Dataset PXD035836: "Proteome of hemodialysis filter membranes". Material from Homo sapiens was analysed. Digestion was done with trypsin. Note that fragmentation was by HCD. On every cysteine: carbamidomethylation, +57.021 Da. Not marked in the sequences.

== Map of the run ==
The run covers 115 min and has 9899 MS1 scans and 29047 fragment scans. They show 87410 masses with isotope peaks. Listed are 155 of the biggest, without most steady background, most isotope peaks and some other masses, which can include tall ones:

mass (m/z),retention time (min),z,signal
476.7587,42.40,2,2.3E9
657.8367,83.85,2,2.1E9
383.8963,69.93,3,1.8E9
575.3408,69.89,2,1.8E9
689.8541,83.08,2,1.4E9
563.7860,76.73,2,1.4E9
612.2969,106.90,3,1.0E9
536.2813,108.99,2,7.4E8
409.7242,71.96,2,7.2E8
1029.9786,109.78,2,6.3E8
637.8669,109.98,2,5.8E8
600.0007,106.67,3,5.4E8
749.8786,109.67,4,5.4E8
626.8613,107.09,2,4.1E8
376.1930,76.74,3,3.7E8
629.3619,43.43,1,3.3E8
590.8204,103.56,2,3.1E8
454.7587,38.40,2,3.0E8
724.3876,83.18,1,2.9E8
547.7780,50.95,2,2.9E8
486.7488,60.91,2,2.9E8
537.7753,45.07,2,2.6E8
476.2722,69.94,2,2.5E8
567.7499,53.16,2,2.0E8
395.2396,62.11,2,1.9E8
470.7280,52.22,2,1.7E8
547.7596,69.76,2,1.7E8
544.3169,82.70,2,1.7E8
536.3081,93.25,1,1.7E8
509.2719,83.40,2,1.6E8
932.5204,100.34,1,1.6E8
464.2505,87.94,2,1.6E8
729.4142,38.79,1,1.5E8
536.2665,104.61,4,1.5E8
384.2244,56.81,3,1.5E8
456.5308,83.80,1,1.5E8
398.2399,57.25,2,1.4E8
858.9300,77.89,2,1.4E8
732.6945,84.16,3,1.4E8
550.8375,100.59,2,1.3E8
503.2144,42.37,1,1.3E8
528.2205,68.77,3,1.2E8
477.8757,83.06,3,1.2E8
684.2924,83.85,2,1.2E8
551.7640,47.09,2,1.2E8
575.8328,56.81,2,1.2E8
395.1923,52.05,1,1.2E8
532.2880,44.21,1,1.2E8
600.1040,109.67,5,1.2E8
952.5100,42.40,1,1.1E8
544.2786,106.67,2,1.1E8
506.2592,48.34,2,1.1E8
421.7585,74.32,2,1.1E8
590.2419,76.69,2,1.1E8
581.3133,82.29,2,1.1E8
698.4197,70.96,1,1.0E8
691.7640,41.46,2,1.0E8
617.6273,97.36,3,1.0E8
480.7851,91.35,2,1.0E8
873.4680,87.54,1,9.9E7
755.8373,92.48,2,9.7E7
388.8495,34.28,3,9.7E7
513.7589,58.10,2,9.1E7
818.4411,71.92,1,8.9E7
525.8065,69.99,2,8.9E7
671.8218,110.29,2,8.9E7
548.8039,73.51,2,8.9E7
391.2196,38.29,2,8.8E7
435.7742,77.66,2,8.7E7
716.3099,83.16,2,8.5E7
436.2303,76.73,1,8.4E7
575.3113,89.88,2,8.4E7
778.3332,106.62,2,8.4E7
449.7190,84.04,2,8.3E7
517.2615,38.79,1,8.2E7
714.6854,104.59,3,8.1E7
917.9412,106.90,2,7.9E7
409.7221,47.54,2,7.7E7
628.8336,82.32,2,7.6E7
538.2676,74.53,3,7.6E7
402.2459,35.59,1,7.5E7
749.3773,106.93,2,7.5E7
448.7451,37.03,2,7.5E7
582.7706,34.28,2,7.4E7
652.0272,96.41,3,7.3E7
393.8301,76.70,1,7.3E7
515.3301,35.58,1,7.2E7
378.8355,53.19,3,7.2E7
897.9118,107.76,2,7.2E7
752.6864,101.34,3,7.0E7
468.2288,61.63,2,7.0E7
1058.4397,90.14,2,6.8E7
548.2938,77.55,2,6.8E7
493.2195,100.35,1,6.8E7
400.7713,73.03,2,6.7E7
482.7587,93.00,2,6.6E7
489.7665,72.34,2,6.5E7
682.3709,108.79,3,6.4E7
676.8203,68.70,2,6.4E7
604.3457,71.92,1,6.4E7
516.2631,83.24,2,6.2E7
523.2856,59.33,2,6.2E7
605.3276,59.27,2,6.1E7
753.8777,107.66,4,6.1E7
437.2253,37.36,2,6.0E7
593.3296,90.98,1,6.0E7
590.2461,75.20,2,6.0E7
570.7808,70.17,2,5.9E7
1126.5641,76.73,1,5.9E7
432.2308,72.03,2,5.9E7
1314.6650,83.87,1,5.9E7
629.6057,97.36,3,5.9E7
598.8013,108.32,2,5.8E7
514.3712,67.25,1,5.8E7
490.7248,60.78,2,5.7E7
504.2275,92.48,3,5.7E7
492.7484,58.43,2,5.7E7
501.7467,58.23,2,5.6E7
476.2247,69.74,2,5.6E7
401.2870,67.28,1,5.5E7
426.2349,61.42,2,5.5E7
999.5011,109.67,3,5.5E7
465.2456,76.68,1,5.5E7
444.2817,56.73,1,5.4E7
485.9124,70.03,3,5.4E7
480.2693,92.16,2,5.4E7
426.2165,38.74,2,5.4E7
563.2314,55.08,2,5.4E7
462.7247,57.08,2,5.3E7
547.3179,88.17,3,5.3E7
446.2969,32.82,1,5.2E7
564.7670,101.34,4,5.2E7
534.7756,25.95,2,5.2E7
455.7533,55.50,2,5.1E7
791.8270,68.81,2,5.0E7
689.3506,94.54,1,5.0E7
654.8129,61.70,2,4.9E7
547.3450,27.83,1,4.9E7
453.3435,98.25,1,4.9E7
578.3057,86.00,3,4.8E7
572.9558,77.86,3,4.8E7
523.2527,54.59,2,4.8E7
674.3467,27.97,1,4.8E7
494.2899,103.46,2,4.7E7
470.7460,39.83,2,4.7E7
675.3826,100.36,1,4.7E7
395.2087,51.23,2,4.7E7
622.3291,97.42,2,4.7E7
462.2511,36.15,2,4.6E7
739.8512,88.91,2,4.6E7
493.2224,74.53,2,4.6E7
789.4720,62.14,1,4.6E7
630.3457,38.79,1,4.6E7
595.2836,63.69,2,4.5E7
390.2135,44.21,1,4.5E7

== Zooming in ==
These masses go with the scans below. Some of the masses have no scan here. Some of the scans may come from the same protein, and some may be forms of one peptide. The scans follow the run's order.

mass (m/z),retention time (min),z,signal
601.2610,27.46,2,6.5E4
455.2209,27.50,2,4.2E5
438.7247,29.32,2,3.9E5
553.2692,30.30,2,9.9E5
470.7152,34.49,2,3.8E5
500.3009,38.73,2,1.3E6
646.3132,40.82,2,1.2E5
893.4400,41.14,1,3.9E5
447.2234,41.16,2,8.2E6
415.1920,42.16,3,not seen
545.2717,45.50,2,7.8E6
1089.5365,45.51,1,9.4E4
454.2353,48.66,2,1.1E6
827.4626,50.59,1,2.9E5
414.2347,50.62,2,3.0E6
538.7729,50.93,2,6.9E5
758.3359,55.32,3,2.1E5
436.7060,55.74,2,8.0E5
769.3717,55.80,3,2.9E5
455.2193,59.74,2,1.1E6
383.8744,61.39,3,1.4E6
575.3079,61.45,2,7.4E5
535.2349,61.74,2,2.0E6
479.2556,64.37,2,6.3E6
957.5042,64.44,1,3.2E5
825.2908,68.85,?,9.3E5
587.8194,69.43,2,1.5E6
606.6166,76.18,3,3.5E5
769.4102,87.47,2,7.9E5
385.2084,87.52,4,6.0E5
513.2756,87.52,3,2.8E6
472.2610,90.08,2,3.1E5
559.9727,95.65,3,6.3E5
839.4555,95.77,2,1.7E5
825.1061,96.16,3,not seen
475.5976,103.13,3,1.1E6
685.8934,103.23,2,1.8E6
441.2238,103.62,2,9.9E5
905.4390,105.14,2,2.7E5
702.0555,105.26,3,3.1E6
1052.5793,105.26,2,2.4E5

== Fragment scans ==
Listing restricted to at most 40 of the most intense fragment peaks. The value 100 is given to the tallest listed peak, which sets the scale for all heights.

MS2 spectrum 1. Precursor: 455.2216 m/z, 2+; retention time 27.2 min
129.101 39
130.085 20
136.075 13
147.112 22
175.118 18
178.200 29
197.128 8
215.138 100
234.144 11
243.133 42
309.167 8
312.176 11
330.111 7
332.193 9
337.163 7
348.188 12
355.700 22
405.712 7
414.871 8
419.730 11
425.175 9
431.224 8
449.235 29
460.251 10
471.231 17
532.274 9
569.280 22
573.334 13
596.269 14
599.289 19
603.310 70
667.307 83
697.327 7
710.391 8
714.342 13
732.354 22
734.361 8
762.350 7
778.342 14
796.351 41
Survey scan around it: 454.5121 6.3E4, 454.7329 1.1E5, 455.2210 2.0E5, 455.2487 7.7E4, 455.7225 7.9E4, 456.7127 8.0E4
Interpreted peaks:
147.112 y1 +K
234.144 y2 +S
348.188 y3 +N
449.235 y4 +T
596.269 y5 +M[Oxidation]
667.307 y6 +A
796.351 y7 +E
243.133 b2 +LE
129.101 y1-H2O
130.085 y1-NH3
431.224 y4-H2O
532.274 y5-CH4SO
603.310 y6-CH4SO
732.354 y7-CH4SO
778.342 y7-H2O
215.138 a2
First choice: LEAM[Oxidation]TNSK (prob. 0.99)

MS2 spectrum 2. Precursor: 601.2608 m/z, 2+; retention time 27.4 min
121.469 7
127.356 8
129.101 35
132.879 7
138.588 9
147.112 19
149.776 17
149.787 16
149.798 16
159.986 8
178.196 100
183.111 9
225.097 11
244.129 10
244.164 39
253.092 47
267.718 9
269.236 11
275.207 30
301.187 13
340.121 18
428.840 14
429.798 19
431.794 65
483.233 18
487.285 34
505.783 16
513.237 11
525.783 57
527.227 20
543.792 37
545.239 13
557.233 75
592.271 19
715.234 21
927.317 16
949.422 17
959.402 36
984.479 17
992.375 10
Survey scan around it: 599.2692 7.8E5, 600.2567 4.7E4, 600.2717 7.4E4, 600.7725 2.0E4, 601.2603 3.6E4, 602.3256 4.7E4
Interpreted peaks:
147.112 y1 +K
275.207 y2 +K
487.285 y4 +PD
949.422 y8
253.092 b2 +DH
340.121 b3 +S
715.234 b6 +MED
927.317 b8 +PD
129.101 y1-H2O
225.097 a2
First choice: DHSMEDPDKK (prob. 0.99)

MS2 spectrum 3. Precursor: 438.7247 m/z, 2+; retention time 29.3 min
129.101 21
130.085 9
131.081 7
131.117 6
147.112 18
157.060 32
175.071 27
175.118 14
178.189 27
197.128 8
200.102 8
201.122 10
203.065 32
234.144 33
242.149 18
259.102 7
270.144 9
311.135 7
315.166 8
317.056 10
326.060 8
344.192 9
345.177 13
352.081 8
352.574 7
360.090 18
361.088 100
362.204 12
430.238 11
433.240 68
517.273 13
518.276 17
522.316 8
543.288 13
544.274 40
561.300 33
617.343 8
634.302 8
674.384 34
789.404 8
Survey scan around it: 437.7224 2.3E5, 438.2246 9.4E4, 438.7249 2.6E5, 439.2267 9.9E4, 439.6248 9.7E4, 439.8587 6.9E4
Interpreted peaks:
147.112 y1 +K
234.144 y2 +S
362.204 y3 +Q
433.240 y4 +A
561.300 y5 +Q
674.384 y6 +L
789.404 y7 +D
203.065 b2 +SD
129.101 y1-H2O
130.085 y1-NH3
344.192 y3-H2O
345.177 y3-NH3
543.288 y5-H2O
544.274 y5-NH3
175.071 a2
200.102 QA internal
242.149 LQ internal
First choice: SDLQAQSK (prob. 0.99)

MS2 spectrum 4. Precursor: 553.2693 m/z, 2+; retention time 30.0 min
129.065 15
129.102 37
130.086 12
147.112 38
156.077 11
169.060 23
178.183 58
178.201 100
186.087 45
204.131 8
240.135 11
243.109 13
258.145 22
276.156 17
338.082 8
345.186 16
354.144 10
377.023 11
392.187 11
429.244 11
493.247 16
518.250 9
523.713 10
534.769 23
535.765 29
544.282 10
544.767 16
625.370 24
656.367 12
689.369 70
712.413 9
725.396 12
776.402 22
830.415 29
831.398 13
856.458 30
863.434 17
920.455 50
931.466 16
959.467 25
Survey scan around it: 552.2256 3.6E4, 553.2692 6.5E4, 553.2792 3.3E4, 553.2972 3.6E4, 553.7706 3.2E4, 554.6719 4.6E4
Interpreted peaks:
147.112 y1 +K
493.247 y4 +AM[Oxidation]Q
689.369 y6 +PV
345.186 y6²⁺
776.402 y7 +S
863.434 y8 +S
920.455 y9 +G
186.087 b2 +GQ
243.109 b3 +G
129.102 y1-H2O
130.086 y1-NH3
258.145 y2-NH3
429.244 y4-CH4SO
625.370 y6-CH4SO
856.458 y9-CH4SO
169.060 b2-NH3
First choice: GQGSSPVAM[Oxidation]QK (prob. 0.75)

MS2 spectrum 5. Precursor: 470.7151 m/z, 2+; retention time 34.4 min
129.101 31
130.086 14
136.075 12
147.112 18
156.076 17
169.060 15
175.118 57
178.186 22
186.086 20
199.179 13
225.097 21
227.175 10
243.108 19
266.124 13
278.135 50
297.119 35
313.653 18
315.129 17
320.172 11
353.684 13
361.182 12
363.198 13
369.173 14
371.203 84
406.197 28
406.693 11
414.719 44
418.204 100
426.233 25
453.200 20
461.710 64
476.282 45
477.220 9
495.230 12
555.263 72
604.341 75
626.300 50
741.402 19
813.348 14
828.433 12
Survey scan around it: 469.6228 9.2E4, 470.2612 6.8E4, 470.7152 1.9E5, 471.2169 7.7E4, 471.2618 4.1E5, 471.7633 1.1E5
Interpreted peaks:
175.118 y1 +R
361.182 y3 +AD
418.204 y4 +G
555.263 y5 +H
278.135 y5²⁺
626.300 y6 +A
313.653 y6²⁺
406.197 y8²⁺ +GQ
315.129 b3 +EGQ
369.173 y7-NH3²⁺
169.060 b2-H2O
297.119 b3-H2O
461.710 precursor-H2O²⁺
186.086 GQ internal
266.124 AHG internal
First choice: EGQAHGADR (prob. 0.99)

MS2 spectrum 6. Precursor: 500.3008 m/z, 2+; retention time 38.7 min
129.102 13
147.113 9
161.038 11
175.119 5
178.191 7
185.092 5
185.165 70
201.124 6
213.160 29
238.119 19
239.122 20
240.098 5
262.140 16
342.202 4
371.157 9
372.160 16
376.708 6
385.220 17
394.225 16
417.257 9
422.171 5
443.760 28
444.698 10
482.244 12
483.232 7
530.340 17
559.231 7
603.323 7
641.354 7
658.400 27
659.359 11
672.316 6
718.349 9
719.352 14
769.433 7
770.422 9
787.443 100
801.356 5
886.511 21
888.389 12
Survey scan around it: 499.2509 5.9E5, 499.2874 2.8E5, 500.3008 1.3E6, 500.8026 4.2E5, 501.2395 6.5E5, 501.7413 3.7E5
Interpreted peaks:
147.113 y1 +K
417.257 y3 +NR
530.340 y4 +I
658.400 y5 +Q
787.443 y6 +E
394.225 y6²⁺
886.511 y7 +V
443.760 y7²⁺
213.160 b2 +IV
342.202 b3 +E
129.102 y1-H2O
769.433 y6-H2O
770.422 y6-NH3
385.220 y6-H2O²⁺
185.165 a2
First choice: IVEQINRK (prob. 0.99)
Probable second peptide in the scan: LSELHCDK [z=2] - b2 201.124, y2 262.140, y3 422.171, y4 559.231, y5 672.316, y6 801.356, y7 888.389

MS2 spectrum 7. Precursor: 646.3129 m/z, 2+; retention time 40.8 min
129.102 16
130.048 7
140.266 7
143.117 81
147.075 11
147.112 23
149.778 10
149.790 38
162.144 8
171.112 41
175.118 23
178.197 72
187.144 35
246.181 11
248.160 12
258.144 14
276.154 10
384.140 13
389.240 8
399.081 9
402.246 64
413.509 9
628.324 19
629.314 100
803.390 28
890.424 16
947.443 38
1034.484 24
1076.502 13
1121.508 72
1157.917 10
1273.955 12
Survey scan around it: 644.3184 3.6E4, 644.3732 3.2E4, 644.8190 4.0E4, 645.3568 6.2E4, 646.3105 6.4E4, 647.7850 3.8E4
Interpreted peaks:
147.112 y1 +K
276.154 y2 +E
389.240 y3 +L
803.390 y7
890.424 y8 +S
947.443 y9 +G
1034.484 y10 +S
1121.508 y11 +S
171.112 b2 +AV
258.144 b3 +S
129.102 y1-H2O
143.117 a2
First choice: AVSSGSGQNDLEK (prob. 0.99)

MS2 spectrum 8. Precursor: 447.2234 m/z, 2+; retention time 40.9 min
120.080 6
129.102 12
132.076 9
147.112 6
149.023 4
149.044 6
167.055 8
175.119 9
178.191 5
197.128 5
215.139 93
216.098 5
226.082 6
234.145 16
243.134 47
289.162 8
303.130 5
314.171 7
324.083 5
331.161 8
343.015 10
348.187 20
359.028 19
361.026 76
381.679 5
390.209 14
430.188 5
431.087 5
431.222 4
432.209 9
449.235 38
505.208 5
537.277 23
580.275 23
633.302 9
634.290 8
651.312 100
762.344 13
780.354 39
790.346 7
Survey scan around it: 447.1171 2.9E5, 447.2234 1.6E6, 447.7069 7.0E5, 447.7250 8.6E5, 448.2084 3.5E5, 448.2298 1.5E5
Relative to scan 1, this peptide measures about 16.00 Da lighter. Shared peaks include scan 1's b2, y1, y2, y3 and y4. Moved by the same mass: scan 1's y5 to 580.275, y6 to 651.312, y7 to 780.354.
Interpreted peaks:
147.112 y1 +K
234.145 y2 +S
348.187 y3 +N
449.235 y4 +T
580.275 y5 +M
651.312 y6 +A
780.354 y7 +E
243.134 b2 +LE
314.171 b3 +A
129.102 y1-H2O
331.161 y3-NH3
431.222 y4-H2O
432.209 y4-NH3
633.302 y6-H2O
634.290 y6-NH3
762.344 y7-H2O
381.679 y7-H2O²⁺
215.139 a2
216.098 TN internal
303.130 TNS internal
First choice: LEAMTNSK (prob. 0.99)

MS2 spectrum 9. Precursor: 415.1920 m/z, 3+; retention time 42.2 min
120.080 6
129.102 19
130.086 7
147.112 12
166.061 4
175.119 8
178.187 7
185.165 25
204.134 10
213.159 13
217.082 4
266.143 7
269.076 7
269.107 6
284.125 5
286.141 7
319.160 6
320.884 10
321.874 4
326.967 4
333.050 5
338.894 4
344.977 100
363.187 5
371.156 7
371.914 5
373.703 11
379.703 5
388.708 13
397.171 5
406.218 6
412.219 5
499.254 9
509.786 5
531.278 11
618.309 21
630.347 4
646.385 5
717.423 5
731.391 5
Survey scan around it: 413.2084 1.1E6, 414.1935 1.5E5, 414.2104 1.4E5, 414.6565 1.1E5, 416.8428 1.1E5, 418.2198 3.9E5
Interpreted peaks:
147.112 y1 +K
204.134 y2 +G
319.160 y3 +D
129.102 y1-H2O
130.086 y1-NH3
First choice: IMHEEGEVDGK (prob. 0.65)

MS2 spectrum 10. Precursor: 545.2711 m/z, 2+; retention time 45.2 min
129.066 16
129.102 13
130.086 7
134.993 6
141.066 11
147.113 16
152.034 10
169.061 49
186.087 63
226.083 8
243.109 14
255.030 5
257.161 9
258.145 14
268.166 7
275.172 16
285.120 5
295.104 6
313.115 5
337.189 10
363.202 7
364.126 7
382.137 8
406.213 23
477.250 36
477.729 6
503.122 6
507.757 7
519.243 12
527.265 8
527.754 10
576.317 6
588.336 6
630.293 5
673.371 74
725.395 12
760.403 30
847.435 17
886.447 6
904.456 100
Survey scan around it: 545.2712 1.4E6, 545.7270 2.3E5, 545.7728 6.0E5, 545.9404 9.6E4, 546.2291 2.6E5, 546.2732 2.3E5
Interpreted peaks:
147.113 y1 +K
275.172 y2 +Q
406.213 y3 +M
477.250 y4 +A
576.317 y5 +V
673.371 y6 +P
337.189 y6²⁺
760.403 y7 +S
847.435 y8 +S
904.456 y9 +G
186.087 b2 +GQ
243.109 b3 +G
129.102 y1-H2O
130.086 y1-NH3
257.161 y2-H2O
258.145 y2-NH3
886.447 y9-H2O
507.757 y10-H2O²⁺
169.061 b2-NH3
226.083 b3-NH3
313.115 b4-NH3
268.166 PVA internal
527.265 PVAMQ internal
First choice: GQGSSPVAMQK (prob. 0.99)

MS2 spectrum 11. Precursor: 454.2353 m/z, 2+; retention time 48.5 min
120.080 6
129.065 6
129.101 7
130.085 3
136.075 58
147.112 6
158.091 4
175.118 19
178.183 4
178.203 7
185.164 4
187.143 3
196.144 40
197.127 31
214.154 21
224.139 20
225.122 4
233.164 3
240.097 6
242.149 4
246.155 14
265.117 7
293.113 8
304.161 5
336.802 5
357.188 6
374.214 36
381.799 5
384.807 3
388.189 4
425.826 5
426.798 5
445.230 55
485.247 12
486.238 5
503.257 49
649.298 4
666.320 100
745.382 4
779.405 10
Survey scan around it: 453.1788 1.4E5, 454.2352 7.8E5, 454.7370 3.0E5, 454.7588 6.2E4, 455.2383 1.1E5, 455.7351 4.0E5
Interpreted peaks:
175.118 y1 +R
246.155 y2 +A
374.214 y3 +Q
503.257 y4 +E
666.320 y5 +Y
779.405 y6 +L
242.149 b2 +QL
158.091 y1-NH3
357.188 y3-NH3
485.247 y4-H2O
649.298 y5-NH3
224.139 b2-H2O
225.122 b2-NH3
388.189 b3-NH3
214.154 a2
445.230 precursor-H2O²⁺
265.117 YE-CO internal
293.113 YE internal
136.075 immonium Y
First choice: QLYEQAR (prob. 0.99)

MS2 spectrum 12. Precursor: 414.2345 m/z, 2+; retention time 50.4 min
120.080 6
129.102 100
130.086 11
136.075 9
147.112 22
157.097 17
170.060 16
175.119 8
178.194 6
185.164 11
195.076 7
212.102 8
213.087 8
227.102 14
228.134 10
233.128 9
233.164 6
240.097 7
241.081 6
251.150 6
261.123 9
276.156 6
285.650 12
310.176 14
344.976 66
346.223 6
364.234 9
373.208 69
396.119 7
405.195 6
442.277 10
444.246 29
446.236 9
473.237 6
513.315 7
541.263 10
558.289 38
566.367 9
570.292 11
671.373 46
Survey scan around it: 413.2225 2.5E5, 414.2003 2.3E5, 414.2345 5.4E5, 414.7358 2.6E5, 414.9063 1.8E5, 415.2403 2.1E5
Interpreted peaks:
147.112 y1 +K
276.156 y2 +E
373.208 y3 +P
444.246 y4 +A
558.289 y5 +N
671.373 y6 +I
157.097 b2 +GV
130.086 y1-NH3
541.263 y5-NH3
129.102 a2
227.102 PE internal
228.134 IN internal
First choice: GVINAPEK (prob. 0.99)

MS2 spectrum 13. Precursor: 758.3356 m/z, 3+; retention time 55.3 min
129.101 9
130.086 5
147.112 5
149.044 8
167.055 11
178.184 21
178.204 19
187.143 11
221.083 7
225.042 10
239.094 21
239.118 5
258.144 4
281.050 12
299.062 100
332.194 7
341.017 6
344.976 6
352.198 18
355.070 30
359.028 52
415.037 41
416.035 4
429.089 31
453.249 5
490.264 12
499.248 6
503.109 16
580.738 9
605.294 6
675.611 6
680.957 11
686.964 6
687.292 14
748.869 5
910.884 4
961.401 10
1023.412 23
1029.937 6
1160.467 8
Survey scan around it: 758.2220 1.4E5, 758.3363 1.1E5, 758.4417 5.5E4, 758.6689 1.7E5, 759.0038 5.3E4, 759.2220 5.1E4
Interpreted peaks:
147.112 y1 +K
332.194 y3 +GQ
490.264 y5 +GT
605.294 y6 +D
1023.412 y10
1160.467 y11 +H
580.738 y11²⁺
910.884 y18²⁺
961.401 y19²⁺ +T
1029.937 y20²⁺ +H
686.964 y20³⁺
352.198 b3 +TLH
453.249 b4 +T
129.101 y1-H2O
130.086 y1-NH3
258.144 y2-NH3
187.143 a2
687.292 y20³⁺ iso1
First choice: TLHTSTAMAAQHGMDDDGTGQK (prob. 0.90)

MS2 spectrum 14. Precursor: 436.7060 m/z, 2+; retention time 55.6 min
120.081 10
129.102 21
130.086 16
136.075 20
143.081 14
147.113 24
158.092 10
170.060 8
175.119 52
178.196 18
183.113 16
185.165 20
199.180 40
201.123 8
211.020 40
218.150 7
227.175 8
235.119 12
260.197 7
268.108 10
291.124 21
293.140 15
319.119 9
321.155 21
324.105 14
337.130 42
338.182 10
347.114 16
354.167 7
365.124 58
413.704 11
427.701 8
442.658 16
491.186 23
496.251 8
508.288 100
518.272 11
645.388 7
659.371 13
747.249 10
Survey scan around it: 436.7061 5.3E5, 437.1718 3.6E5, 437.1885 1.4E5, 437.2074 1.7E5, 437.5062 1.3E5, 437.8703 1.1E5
Interpreted peaks: nothing assigned
First choice: unidentified

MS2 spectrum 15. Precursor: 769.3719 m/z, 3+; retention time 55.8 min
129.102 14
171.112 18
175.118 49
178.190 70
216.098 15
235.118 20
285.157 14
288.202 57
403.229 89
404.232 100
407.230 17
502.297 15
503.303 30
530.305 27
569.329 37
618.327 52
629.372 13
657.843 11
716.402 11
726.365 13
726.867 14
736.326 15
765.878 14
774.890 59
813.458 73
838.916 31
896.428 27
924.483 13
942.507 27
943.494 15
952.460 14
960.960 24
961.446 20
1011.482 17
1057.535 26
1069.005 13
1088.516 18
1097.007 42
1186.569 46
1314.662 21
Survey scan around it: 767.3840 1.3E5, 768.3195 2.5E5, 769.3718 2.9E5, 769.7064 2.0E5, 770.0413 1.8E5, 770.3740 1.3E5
Interpreted peaks:
175.118 y1 +R
530.305 y5
629.372 y6 +V
716.402 y7 +S
813.458 y8 +P
407.230 y8²⁺
942.507 y9 +E
1057.535 y10 +D
1186.569 y11 +E
1314.662 y12 +K
657.843 y12²⁺
726.365 y13²⁺ +H
774.890 y14²⁺ +P
838.916 y16²⁺ +GA
896.428 y17²⁺ +D
960.960 y18²⁺ +E
1011.482 y19²⁺ +T
1097.007 y21²⁺ +GN
171.112 b2 +IG
285.157 b3 +N
924.483 y9-H2O
765.878 y14-H2O²⁺
952.460 y18-NH3²⁺
1088.516 y21-NH3²⁺
216.098 NT internal
235.118 PH internal
736.326 PHKEDE internal
726.867 y13²⁺ iso1
First choice: IGNTEDGAPHKEDEPSVGQVAR (prob. 0.99)

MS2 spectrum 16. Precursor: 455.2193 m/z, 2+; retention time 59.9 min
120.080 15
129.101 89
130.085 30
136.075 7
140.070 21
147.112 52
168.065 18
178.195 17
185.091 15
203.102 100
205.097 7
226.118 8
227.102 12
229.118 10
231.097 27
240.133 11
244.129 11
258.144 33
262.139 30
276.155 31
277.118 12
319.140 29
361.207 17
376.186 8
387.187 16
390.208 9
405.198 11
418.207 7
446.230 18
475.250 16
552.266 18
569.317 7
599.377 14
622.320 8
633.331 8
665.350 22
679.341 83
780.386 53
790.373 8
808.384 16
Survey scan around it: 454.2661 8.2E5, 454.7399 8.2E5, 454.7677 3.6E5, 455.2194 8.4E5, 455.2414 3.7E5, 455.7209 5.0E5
Interpreted peaks:
147.112 y1 +K
262.139 y2 +D
361.207 y3 +V
475.250 y4 +N
622.320 y5 +F
679.341 y6 +G
808.384 y7 +E
231.097 b2 +TE
129.101 y1-H2O
130.085 y1-NH3
244.129 y2-H2O
790.373 y7-H2O
203.102 a2
205.097 GF internal
319.140 GFN internal
418.207 GFNV internal
120.080 immonium F
First choice: TEGFNVDK (prob. 0.99)

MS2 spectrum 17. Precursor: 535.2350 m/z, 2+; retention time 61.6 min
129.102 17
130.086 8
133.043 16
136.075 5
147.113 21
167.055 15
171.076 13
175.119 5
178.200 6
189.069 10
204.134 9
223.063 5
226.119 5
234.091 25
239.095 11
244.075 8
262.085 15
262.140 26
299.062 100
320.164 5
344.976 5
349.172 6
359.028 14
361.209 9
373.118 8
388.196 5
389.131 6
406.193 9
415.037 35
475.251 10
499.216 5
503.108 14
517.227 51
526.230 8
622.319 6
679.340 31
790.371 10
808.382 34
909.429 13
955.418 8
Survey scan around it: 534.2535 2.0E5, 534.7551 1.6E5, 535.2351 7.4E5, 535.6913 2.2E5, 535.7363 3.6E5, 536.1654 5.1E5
Compared with scan 16, the neutral mass is about 160.03 Da heavier. The peaks in common include that scan's y1, y2, y3, y4, y5, y6 and y7.
Interpreted peaks:
147.113 y1 +K
262.140 y2 +D
361.209 y3 +V
475.251 y4 +N
622.319 y5 +F
679.340 y6 +G
808.382 y7 +E
909.429 y8 +T
262.085 b2 +CT
129.102 y1-H2O
130.086 y1-NH3
790.371 y7-H2O
244.075 b2-H2O
373.118 b3-H2O
133.043 a1
234.091 a2
526.230 precursor-H2O²⁺
First choice: CTEGFNVDK (prob. 0.99)

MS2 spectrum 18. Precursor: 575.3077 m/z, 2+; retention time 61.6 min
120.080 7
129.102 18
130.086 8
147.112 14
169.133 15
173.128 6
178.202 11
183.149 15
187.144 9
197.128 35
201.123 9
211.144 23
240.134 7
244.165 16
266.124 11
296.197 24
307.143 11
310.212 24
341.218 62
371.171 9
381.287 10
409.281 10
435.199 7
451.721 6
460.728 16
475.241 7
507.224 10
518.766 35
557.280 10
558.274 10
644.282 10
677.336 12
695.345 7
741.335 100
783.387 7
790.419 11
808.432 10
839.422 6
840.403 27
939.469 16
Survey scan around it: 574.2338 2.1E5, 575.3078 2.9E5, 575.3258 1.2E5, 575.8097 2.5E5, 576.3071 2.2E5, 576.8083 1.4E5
Interpreted peaks:
147.112 y1 +K
307.143 y2 +C
507.224 y4 +AE
644.282 y5 +H
741.335 y6 +P
371.171 y6²⁺
840.403 y7 +V
939.469 y8 +V
518.766 y9²⁺ +P
211.144 b2 +LP
310.212 b3 +V
409.281 b4 +V
129.102 y1-H2O
130.086 y1-NH3
183.149 a2
381.287 a4
169.133 PV-CO internal
197.128 PV internal
296.197 PVV internal
435.199 PHAE internal
First choice: LPVVPHAECK (prob. 0.99)

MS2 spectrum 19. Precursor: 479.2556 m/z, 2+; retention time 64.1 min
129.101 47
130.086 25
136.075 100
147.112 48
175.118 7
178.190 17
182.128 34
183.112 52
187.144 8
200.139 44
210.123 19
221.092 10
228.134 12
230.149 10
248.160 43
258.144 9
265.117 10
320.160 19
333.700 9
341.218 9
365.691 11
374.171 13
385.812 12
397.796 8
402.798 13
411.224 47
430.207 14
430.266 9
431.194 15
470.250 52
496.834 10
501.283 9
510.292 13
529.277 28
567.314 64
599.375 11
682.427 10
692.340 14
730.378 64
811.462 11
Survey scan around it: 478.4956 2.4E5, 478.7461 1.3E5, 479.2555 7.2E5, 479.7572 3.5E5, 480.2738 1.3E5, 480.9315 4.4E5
Interpreted peaks:
147.112 y1 +K
248.160 y2 +T
411.224 y3 +Y
510.292 y4 +V
567.314 y5 +G
730.378 y6 +Y
365.691 y6²⁺
228.134 b2 +QV
129.101 y1-H2O
130.086 y1-NH3
230.149 y2-H2O
210.123 b2-H2O
374.171 b3-NH3
430.207 b4-H2O
431.194 b4-NH3
529.277 b5-H2O
692.340 b6-H2O
200.139 a2
470.250 precursor-H2O²⁺
221.092 YG internal
265.117 YT internal
320.160 VYG internal
136.075 immonium Y
First choice: QVYGVYTK (prob. 0.99)

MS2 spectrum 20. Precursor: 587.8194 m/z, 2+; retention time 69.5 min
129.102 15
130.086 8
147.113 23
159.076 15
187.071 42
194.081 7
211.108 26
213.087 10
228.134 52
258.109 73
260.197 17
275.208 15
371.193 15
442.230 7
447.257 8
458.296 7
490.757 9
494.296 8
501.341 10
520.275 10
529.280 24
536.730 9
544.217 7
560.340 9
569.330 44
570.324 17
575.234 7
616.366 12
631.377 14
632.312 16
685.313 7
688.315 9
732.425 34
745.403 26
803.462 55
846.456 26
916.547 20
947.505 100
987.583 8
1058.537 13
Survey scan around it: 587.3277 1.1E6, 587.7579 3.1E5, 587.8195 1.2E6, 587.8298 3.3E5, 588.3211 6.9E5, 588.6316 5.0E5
Interpreted peaks:
147.113 y1 +K
260.197 y2 +L
501.341 y4 +QI
616.366 y5 +D
745.403 y6 +E
846.456 y7 +T
947.505 y8 +T
228.134 b2 +VQ
129.102 y1-H2O
130.086 y1-NH3
1058.537 y9-NH3
529.280 y9-H2O²⁺
211.108 b2-NH3
First choice: VQTTEDQILK (prob. 0.99)

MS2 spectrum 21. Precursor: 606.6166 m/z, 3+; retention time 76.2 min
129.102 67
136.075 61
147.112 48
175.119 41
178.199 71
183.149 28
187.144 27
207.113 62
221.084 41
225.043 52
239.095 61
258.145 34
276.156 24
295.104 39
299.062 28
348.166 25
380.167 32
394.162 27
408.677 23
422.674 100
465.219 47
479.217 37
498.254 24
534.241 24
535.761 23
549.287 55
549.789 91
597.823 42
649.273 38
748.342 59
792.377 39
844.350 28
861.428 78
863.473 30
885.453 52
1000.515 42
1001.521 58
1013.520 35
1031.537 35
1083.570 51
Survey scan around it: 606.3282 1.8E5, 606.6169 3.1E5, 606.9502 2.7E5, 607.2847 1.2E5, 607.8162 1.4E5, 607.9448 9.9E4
Interpreted peaks:
147.112 y1 +K
276.156 y2 +E
534.241 y4 +EE
649.273 y5 +D
748.342 y6 +V
861.428 y7 +L
1031.537 y9 +GI
792.377 y13²⁺
394.162 b6²⁺
844.350 b7 +G
422.674 b7²⁺
479.217 b8²⁺ +I
535.761 b9²⁺ +L
129.102 y1-H2O
258.145 y2-H2O
1013.520 y9-H2O
207.113 a2
136.075 immonium Y
First choice: AYHDYHGILVDEEEK (prob. 0.99)

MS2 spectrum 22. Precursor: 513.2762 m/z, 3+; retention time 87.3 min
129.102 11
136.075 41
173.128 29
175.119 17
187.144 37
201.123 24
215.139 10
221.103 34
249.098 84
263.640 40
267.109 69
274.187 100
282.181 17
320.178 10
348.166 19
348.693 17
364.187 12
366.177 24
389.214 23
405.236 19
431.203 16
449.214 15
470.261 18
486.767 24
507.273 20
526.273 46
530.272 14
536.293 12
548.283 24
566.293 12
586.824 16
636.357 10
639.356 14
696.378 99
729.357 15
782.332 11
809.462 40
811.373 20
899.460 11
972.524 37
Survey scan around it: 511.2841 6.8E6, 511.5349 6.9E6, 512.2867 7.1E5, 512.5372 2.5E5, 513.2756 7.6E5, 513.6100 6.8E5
Interpreted peaks:
175.119 y1 +R
274.187 y2 +V
389.214 y3 +D
526.273 y4 +H
263.640 y4²⁺
639.356 y5 +L
320.178 y5²⁺
696.378 y6 +G
348.693 y6²⁺
809.462 y7 +L
405.236 y7²⁺
972.524 y8 +Y
486.767 y8²⁺
586.824 y10²⁺ +TV
636.357 y11²⁺ +V
470.261 y12³⁺ +H
267.109 b2 +EH
366.177 b3 +V
566.293 b5 +TV
729.357 b6 +Y
899.460 b8 +LG
249.098 b2-H2O
348.166 b3-H2O
449.214 b4-H2O
548.283 b5-H2O
507.273 precursor-H2O³⁺
173.128 VT-CO internal
201.123 VT internal
364.187 TVY internal
136.075 immonium Y
First choice: EHVTVYLGLHDVR (prob. 0.99)

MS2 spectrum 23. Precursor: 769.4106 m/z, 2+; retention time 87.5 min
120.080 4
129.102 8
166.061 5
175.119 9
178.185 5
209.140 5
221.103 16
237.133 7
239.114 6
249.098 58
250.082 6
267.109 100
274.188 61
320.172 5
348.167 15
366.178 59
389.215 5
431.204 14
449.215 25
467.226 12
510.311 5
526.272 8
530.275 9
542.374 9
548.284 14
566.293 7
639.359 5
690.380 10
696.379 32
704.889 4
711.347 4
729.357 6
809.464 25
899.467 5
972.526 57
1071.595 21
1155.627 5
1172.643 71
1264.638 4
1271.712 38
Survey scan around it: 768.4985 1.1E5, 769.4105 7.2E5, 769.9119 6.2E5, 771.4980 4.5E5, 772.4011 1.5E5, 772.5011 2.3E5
Same neutral mass as scan 22, at another charge and at about the same time. The peaks in common include scan 22's y1, y2, y3, y4, y5, y6, y7 and y8.
Interpreted peaks:
175.119 y1 +R
274.188 y2 +V
389.215 y3 +D
526.272 y4 +H
639.359 y5 +L
696.379 y6 +G
809.464 y7 +L
972.526 y8 +Y
1071.595 y9 +V
1172.643 y10 +T
1271.712 y11 +V
704.889 y12²⁺ +H
267.109 b2 +EH
366.178 b3 +V
467.226 b4 +T
566.293 b5 +V
729.357 b6 +Y
899.467 b8 +LG
1264.638 b11 +LHD
1155.627 y10-NH3
249.098 b2-H2O
348.167 b3-H2O
449.215 b4-H2O
548.284 b5-H2O
711.347 b6-H2O
239.114 a2
209.140 HV-CO internal
237.133 HV internal
First choice: EHVTVYLGLHDVR (prob. 0.99)

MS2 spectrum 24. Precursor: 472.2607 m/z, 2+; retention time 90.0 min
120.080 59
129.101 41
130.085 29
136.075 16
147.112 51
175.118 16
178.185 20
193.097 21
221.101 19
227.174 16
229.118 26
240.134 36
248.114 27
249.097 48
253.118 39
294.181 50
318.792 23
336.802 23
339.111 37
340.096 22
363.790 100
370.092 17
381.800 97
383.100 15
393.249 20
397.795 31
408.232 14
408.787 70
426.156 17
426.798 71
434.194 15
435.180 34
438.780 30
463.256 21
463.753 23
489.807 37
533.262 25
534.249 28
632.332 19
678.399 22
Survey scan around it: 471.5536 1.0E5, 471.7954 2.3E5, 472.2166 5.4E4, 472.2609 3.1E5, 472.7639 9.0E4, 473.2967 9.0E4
Interpreted peaks:
147.112 y1 +K
294.181 y2 +F
393.249 y3 +V
678.399 y5 +WV
408.232 y6²⁺ +H
129.101 y1-H2O
130.085 y1-NH3
248.114 b2-H2O
249.097 b2-NH3
434.194 b3-H2O
435.180 b3-NH3
533.262 b4-H2O
534.249 b4-NH3
632.332 b5-H2O
463.256 precursor-H2O²⁺
463.753 precursor-NH3²⁺
120.080 immonium F
First choice: QHWVVFK (prob. 0.99)

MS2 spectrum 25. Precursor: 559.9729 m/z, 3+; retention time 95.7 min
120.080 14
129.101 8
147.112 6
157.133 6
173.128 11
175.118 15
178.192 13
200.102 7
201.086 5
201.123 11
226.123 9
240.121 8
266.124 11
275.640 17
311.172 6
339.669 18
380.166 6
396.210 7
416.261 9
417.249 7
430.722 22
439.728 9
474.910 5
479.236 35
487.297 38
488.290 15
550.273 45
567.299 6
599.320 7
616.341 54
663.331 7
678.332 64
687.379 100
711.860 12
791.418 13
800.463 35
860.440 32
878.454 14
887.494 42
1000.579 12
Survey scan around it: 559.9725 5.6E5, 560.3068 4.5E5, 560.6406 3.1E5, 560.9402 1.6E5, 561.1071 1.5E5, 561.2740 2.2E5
Interpreted peaks:
175.118 y1 +R
416.261 y3 +QL
487.297 y4 +A
616.341 y5 +E
687.379 y6 +A
800.463 y7 +L
887.494 y8 +S
1000.579 y9 +L
266.124 b2 +HQ
380.166 b3 +N
479.236 b4 +V
240.121 b4²⁺
550.273 b5 +A
275.640 b5²⁺
678.332 b6 +Q
339.669 b6²⁺
791.418 b7 +L
396.210 b7²⁺
878.454 b8 +S
439.728 b8²⁺
599.320 y5-NH3
860.440 b8-H2O
430.722 b8-H2O²⁺
173.128 LS-CO internal
200.102 AQ internal
201.086 AE internal
201.123 LS internal
First choice: HQNVAQLSLAEAQLR (prob. 0.99)

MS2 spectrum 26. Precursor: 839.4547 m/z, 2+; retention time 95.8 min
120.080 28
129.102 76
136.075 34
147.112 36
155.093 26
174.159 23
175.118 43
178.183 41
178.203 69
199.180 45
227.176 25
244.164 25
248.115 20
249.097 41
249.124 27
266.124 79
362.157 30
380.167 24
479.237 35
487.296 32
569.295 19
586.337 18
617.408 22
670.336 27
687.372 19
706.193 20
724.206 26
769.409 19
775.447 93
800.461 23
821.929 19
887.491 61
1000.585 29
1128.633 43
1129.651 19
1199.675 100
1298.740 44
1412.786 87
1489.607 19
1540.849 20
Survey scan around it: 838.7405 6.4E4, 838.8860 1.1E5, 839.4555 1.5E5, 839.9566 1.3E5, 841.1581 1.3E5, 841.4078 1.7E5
Same neutral mass as scan 25, at another charge and at about the same time. Recurring here: that scan's b3, b4, y1, y4, y6, y7, y8 and y9.
Interpreted peaks:
175.118 y1 +R
487.296 y4 +AQL
687.372 y6 +AE
800.461 y7 +L
887.491 y8 +S
1000.585 y9 +L
1128.633 y10 +Q
1199.675 y11 +A
1298.740 y12 +V
1412.786 y13 +N
1540.849 y14 +Q
266.124 b2 +HQ
380.167 b3 +N
479.237 b4 +V
248.115 b2-H2O
249.097 b2-NH3
362.157 b3-H2O
First choice: HQNVAQLSLAEAQLR (prob. 0.99)

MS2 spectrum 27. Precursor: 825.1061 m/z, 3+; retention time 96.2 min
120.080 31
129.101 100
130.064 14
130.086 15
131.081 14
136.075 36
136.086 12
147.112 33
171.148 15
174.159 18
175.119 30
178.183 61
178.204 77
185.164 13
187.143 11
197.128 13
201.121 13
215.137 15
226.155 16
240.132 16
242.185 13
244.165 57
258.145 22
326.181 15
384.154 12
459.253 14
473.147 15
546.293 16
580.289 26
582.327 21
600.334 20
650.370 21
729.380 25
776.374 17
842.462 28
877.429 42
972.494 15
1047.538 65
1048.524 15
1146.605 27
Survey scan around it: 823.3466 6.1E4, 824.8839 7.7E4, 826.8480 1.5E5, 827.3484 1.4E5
Interpreted peaks:
147.112 y1 +K
244.165 y2 +P
459.253 y4 +SQ
546.293 y5 +S
776.374 y7 +ET
877.429 y8 +T
1047.538 y10 +GL
1146.605 y11 +V
258.145 b2 +KE
600.334 b5 +QTI
729.380 b6 +E
842.462 b7 +I
129.101 y1-H2O
130.086 y1-NH3
226.155 y2-H2O
972.494 y9-H2O
240.132 b2-H2O
582.327 b5-H2O
187.143 TI-CO internal
197.128 TI-H2O internal
215.137 TI internal
242.185 IK internal
First choice: KEQTIEIKEEVVGLTETSSQPK (prob. 0.99)

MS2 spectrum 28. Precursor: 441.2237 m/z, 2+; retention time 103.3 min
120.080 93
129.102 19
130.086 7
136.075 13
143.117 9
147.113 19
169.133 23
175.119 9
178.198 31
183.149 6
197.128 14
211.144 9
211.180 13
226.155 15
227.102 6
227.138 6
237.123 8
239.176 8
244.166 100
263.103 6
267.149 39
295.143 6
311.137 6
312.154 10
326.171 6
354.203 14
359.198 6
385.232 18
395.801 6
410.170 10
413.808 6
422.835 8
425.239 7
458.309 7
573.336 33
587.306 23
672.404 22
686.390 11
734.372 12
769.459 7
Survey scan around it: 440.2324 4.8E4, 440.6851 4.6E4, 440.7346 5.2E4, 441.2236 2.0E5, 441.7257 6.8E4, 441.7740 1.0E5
Interpreted peaks:
147.113 y1 +K
244.166 y2 +P
359.198 y3 +D
587.306 y5 +DL
734.372 y6 +F
295.143 b2 +FF
410.170 b3 +D
129.102 y1-H2O
130.086 y1-NH3
226.155 y2-H2O
227.138 y2-NH3
267.149 a2
263.103 FD internal
326.171 LDP internal
120.080 immonium F
First choice: FFDLDPK (prob. 0.99)

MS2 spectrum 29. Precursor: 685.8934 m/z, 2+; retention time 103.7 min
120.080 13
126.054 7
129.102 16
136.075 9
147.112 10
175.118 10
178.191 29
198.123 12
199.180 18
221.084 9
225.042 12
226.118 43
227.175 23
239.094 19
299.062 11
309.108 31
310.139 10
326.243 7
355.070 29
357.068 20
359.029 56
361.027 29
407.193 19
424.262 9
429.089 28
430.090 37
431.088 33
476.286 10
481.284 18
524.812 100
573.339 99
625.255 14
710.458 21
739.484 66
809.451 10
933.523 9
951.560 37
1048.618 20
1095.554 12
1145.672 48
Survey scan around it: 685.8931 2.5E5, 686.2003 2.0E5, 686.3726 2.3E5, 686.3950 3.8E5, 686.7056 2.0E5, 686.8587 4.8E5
Interpreted peaks:
175.118 y1 +R
739.484 y6
951.560 y8 +PD
476.286 y8²⁺
1048.618 y9 +P
524.812 y9²⁺
1145.672 y10 +P
573.339 y10²⁺
226.118 b2 +PQ
198.123 a2
199.180 LL-CO internal
227.175 LL internal
310.139 PPD internal
407.193 PPPD internal
First choice: PQPPPDPLLLQR (prob. 0.90)

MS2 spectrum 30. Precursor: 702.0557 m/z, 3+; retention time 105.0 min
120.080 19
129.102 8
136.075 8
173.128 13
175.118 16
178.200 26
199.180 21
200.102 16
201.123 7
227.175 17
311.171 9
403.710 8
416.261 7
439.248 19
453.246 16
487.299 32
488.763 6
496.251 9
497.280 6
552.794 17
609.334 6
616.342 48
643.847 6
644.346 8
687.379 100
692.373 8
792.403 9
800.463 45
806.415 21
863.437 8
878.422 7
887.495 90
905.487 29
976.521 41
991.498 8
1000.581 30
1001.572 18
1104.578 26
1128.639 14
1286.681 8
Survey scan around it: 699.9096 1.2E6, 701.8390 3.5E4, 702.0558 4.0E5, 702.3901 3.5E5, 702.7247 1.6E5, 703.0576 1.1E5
Compared with scan 25, this peptide measures about 426.25 Da heavier. The peaks in common include that scan's y1, y3, y4, y5, y6, y7, y8 and y9. Shifted by that mass, divided by the ion's charge: that scan's b2 to 692.373 (b6 here), b3 to 806.415 (b7 here), b4 to 905.487 (b8 here), b4²⁺ to 453.246 (b8²⁺ here), b5 to 976.521 (b9 here).
Interpreted peaks:
175.118 y1 +R
416.261 y3 +QL
487.299 y4 +A
616.342 y5 +E
687.379 y6 +A
800.463 y7 +L
887.495 y8 +S
1000.581 y9 +L
1128.639 y10 +Q
227.175 b2 +IL
692.373 b6
806.415 b7 +N
403.710 b7²⁺
905.487 b8 +V
453.246 b8²⁺
976.521 b9 +A
488.763 b9²⁺
1104.578 b10 +Q
552.794 b10²⁺
609.334 b11²⁺ +L
1286.681 b12-H2O
643.847 b12-H2O²⁺
199.180 a2
173.128 LS-CO internal
200.102 AQ internal
201.123 LS internal
644.346 b12-H2O²⁺ iso1
First choice: ILEAHQNVAQLSLAEAQLR (prob. 0.99)

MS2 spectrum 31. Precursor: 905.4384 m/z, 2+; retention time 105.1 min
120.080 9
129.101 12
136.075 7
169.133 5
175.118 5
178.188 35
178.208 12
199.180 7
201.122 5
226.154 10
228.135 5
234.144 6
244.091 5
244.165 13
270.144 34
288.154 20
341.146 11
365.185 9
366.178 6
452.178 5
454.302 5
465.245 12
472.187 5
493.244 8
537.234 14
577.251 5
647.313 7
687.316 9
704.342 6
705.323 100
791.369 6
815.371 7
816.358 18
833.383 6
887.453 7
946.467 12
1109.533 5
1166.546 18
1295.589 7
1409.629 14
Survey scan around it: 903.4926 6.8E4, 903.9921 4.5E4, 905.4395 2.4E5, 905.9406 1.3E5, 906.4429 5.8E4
Interpreted peaks:
234.144 y2 +SK
365.185 y3 +M
537.234 y5 +GD
705.323 y7 +PA
833.383 y8 +Q
946.467 y9 +L
1109.533 y10 +Y
1166.546 y11 +G
1295.589 y12 +E
1409.629 y13 +N
288.154 b3 +SSL
129.101 y1-H2O
687.316 y7-H2O
815.371 y8-H2O
816.358 y8-NH3
270.144 b3-H2O
201.122 SL internal
228.135 LN internal
244.091 NE internal
341.146 PAGD internal
472.187 PAGDM internal
136.075 immonium Y
First choice: SSLLNEGYLQPAGDMSK (prob. 0.99)

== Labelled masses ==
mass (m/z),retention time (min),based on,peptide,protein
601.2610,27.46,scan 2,DHSMEDPDKK,UBE2O
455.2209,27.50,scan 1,LEAM[Oxidation]TNSK,VCL
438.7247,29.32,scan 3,SDLQAQSK,VTN
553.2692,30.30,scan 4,GQGSSPVAM[Oxidation]QK (uncertain),"VCL, if the peptide is right"
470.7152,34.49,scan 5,EGQAHGADR,SLC2A3 (or a close relative)
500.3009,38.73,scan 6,IVEQINRK,FERMT3
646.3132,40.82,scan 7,AVSSGSGQNDLEK,GMPR
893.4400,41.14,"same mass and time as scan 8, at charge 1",LEAMTNSK,VCL
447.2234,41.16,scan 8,LEAMTNSK,VCL
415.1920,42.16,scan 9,IMHEEGEVDGK (uncertain),"VCL, if the peptide is right"
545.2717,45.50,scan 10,GQGSSPVAMQK,VCL
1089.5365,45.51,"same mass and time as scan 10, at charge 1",GQGSSPVAMQK,VCL
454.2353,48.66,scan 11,QLYEQAR,FERMT3 (or a close relative)
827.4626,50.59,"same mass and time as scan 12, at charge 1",GVINAPEK,SLC2A3
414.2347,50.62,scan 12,GVINAPEK,SLC2A3
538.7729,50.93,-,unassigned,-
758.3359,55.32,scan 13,TLHTSTAMAAQHGMDDDGTGQK,GSN
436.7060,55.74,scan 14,unassigned,-
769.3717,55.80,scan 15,IGNTEDGAPHKEDEPSVGQVAR,UBE2O
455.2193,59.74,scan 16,TEGFNVDK,VTN
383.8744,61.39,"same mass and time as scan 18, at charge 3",LPVVPHAECK,MASP1
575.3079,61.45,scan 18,LPVVPHAECK,MASP1
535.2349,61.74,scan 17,CTEGFNVDK,VTN
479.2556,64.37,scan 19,QVYGVYTK,MASP1
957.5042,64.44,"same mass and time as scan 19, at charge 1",QVYGVYTK,MASP1
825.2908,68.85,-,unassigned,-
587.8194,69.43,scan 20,VQTTEDQILK,VCL
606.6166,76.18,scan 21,AYHDYHGILVDEEEK,ADD1
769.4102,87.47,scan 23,EHVTVYLGLHDVR,MASP1
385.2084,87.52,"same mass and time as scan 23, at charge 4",EHVTVYLGLHDVR,MASP1
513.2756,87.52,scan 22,EHVTVYLGLHDVR,MASP1
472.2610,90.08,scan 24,QHWVVFK,FERMT3
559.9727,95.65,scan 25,HQNVAQLSLAEAQLR,FERMT3
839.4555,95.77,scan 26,HQNVAQLSLAEAQLR,FERMT3
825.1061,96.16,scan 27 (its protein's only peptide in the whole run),KEQTIEIKEEVVGLTETSSQPK,MS4A1 (rests on one peptide)
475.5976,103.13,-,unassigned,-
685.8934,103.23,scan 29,PQPPPDPLLLQR,FERMT3
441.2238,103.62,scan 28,FFDLDPK,FERMT3
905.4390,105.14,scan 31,SSLLNEGYLQPAGDMSK,PLEK
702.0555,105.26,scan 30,ILEAHQNVAQLSLAEAQLR,FERMT3
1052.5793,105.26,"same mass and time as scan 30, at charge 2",ILEAHQNVAQLSLAEAQLR,FERMT3

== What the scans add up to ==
- Scans 1, 8, 10 and 20: 3 peptides of Vinculin (VCL, P18206). These scans cover residues 62-71, 342-352 and 374-381 of its 1134 residues. Scans 4 and 9 may belong here too.
- Scans 2 and 15: 2 peptides of (E3-independent) E2 ubiquitin-conjugating enzyme (UBE2O, Q9C0C9). These scans cover residues 409-418 and 662-683 of its 1292 residues.
- Scans 3, 16 and 17: 3 peptides of Vitronectin (VTN, P04004). These scans cover residues 28-36 and 100-107 of its 478 residues.
- Scans 5 and 12: 2 peptides of Solute carrier family 2, facilitated glucose transporter member 3 (SLC2A3, P11169). These scans cover residues 29-36 and 466-474 of its 496 residues. 1 of the peptides could also come from a close relative.
- Scans 6, 11, 24, 25, 26, 28, 29 and 30: 7 peptides of Fermitin family homolog 3 (FERMT3, Q86UX7). These scans cover residues 49-56, 201-212, 256-262, 270-276, 375-381 and 524-542 of its 667 residues. 1 of the peptides could also come from a close relative.
- Scans 18, 19, 22 and 23: 3 peptides of Isoform 2 of Mannan-binding lectin serine protease 1 (MASP1, P48740-2). These scans cover residues 514-526, 622-631 and 696-703 of its 728 residues.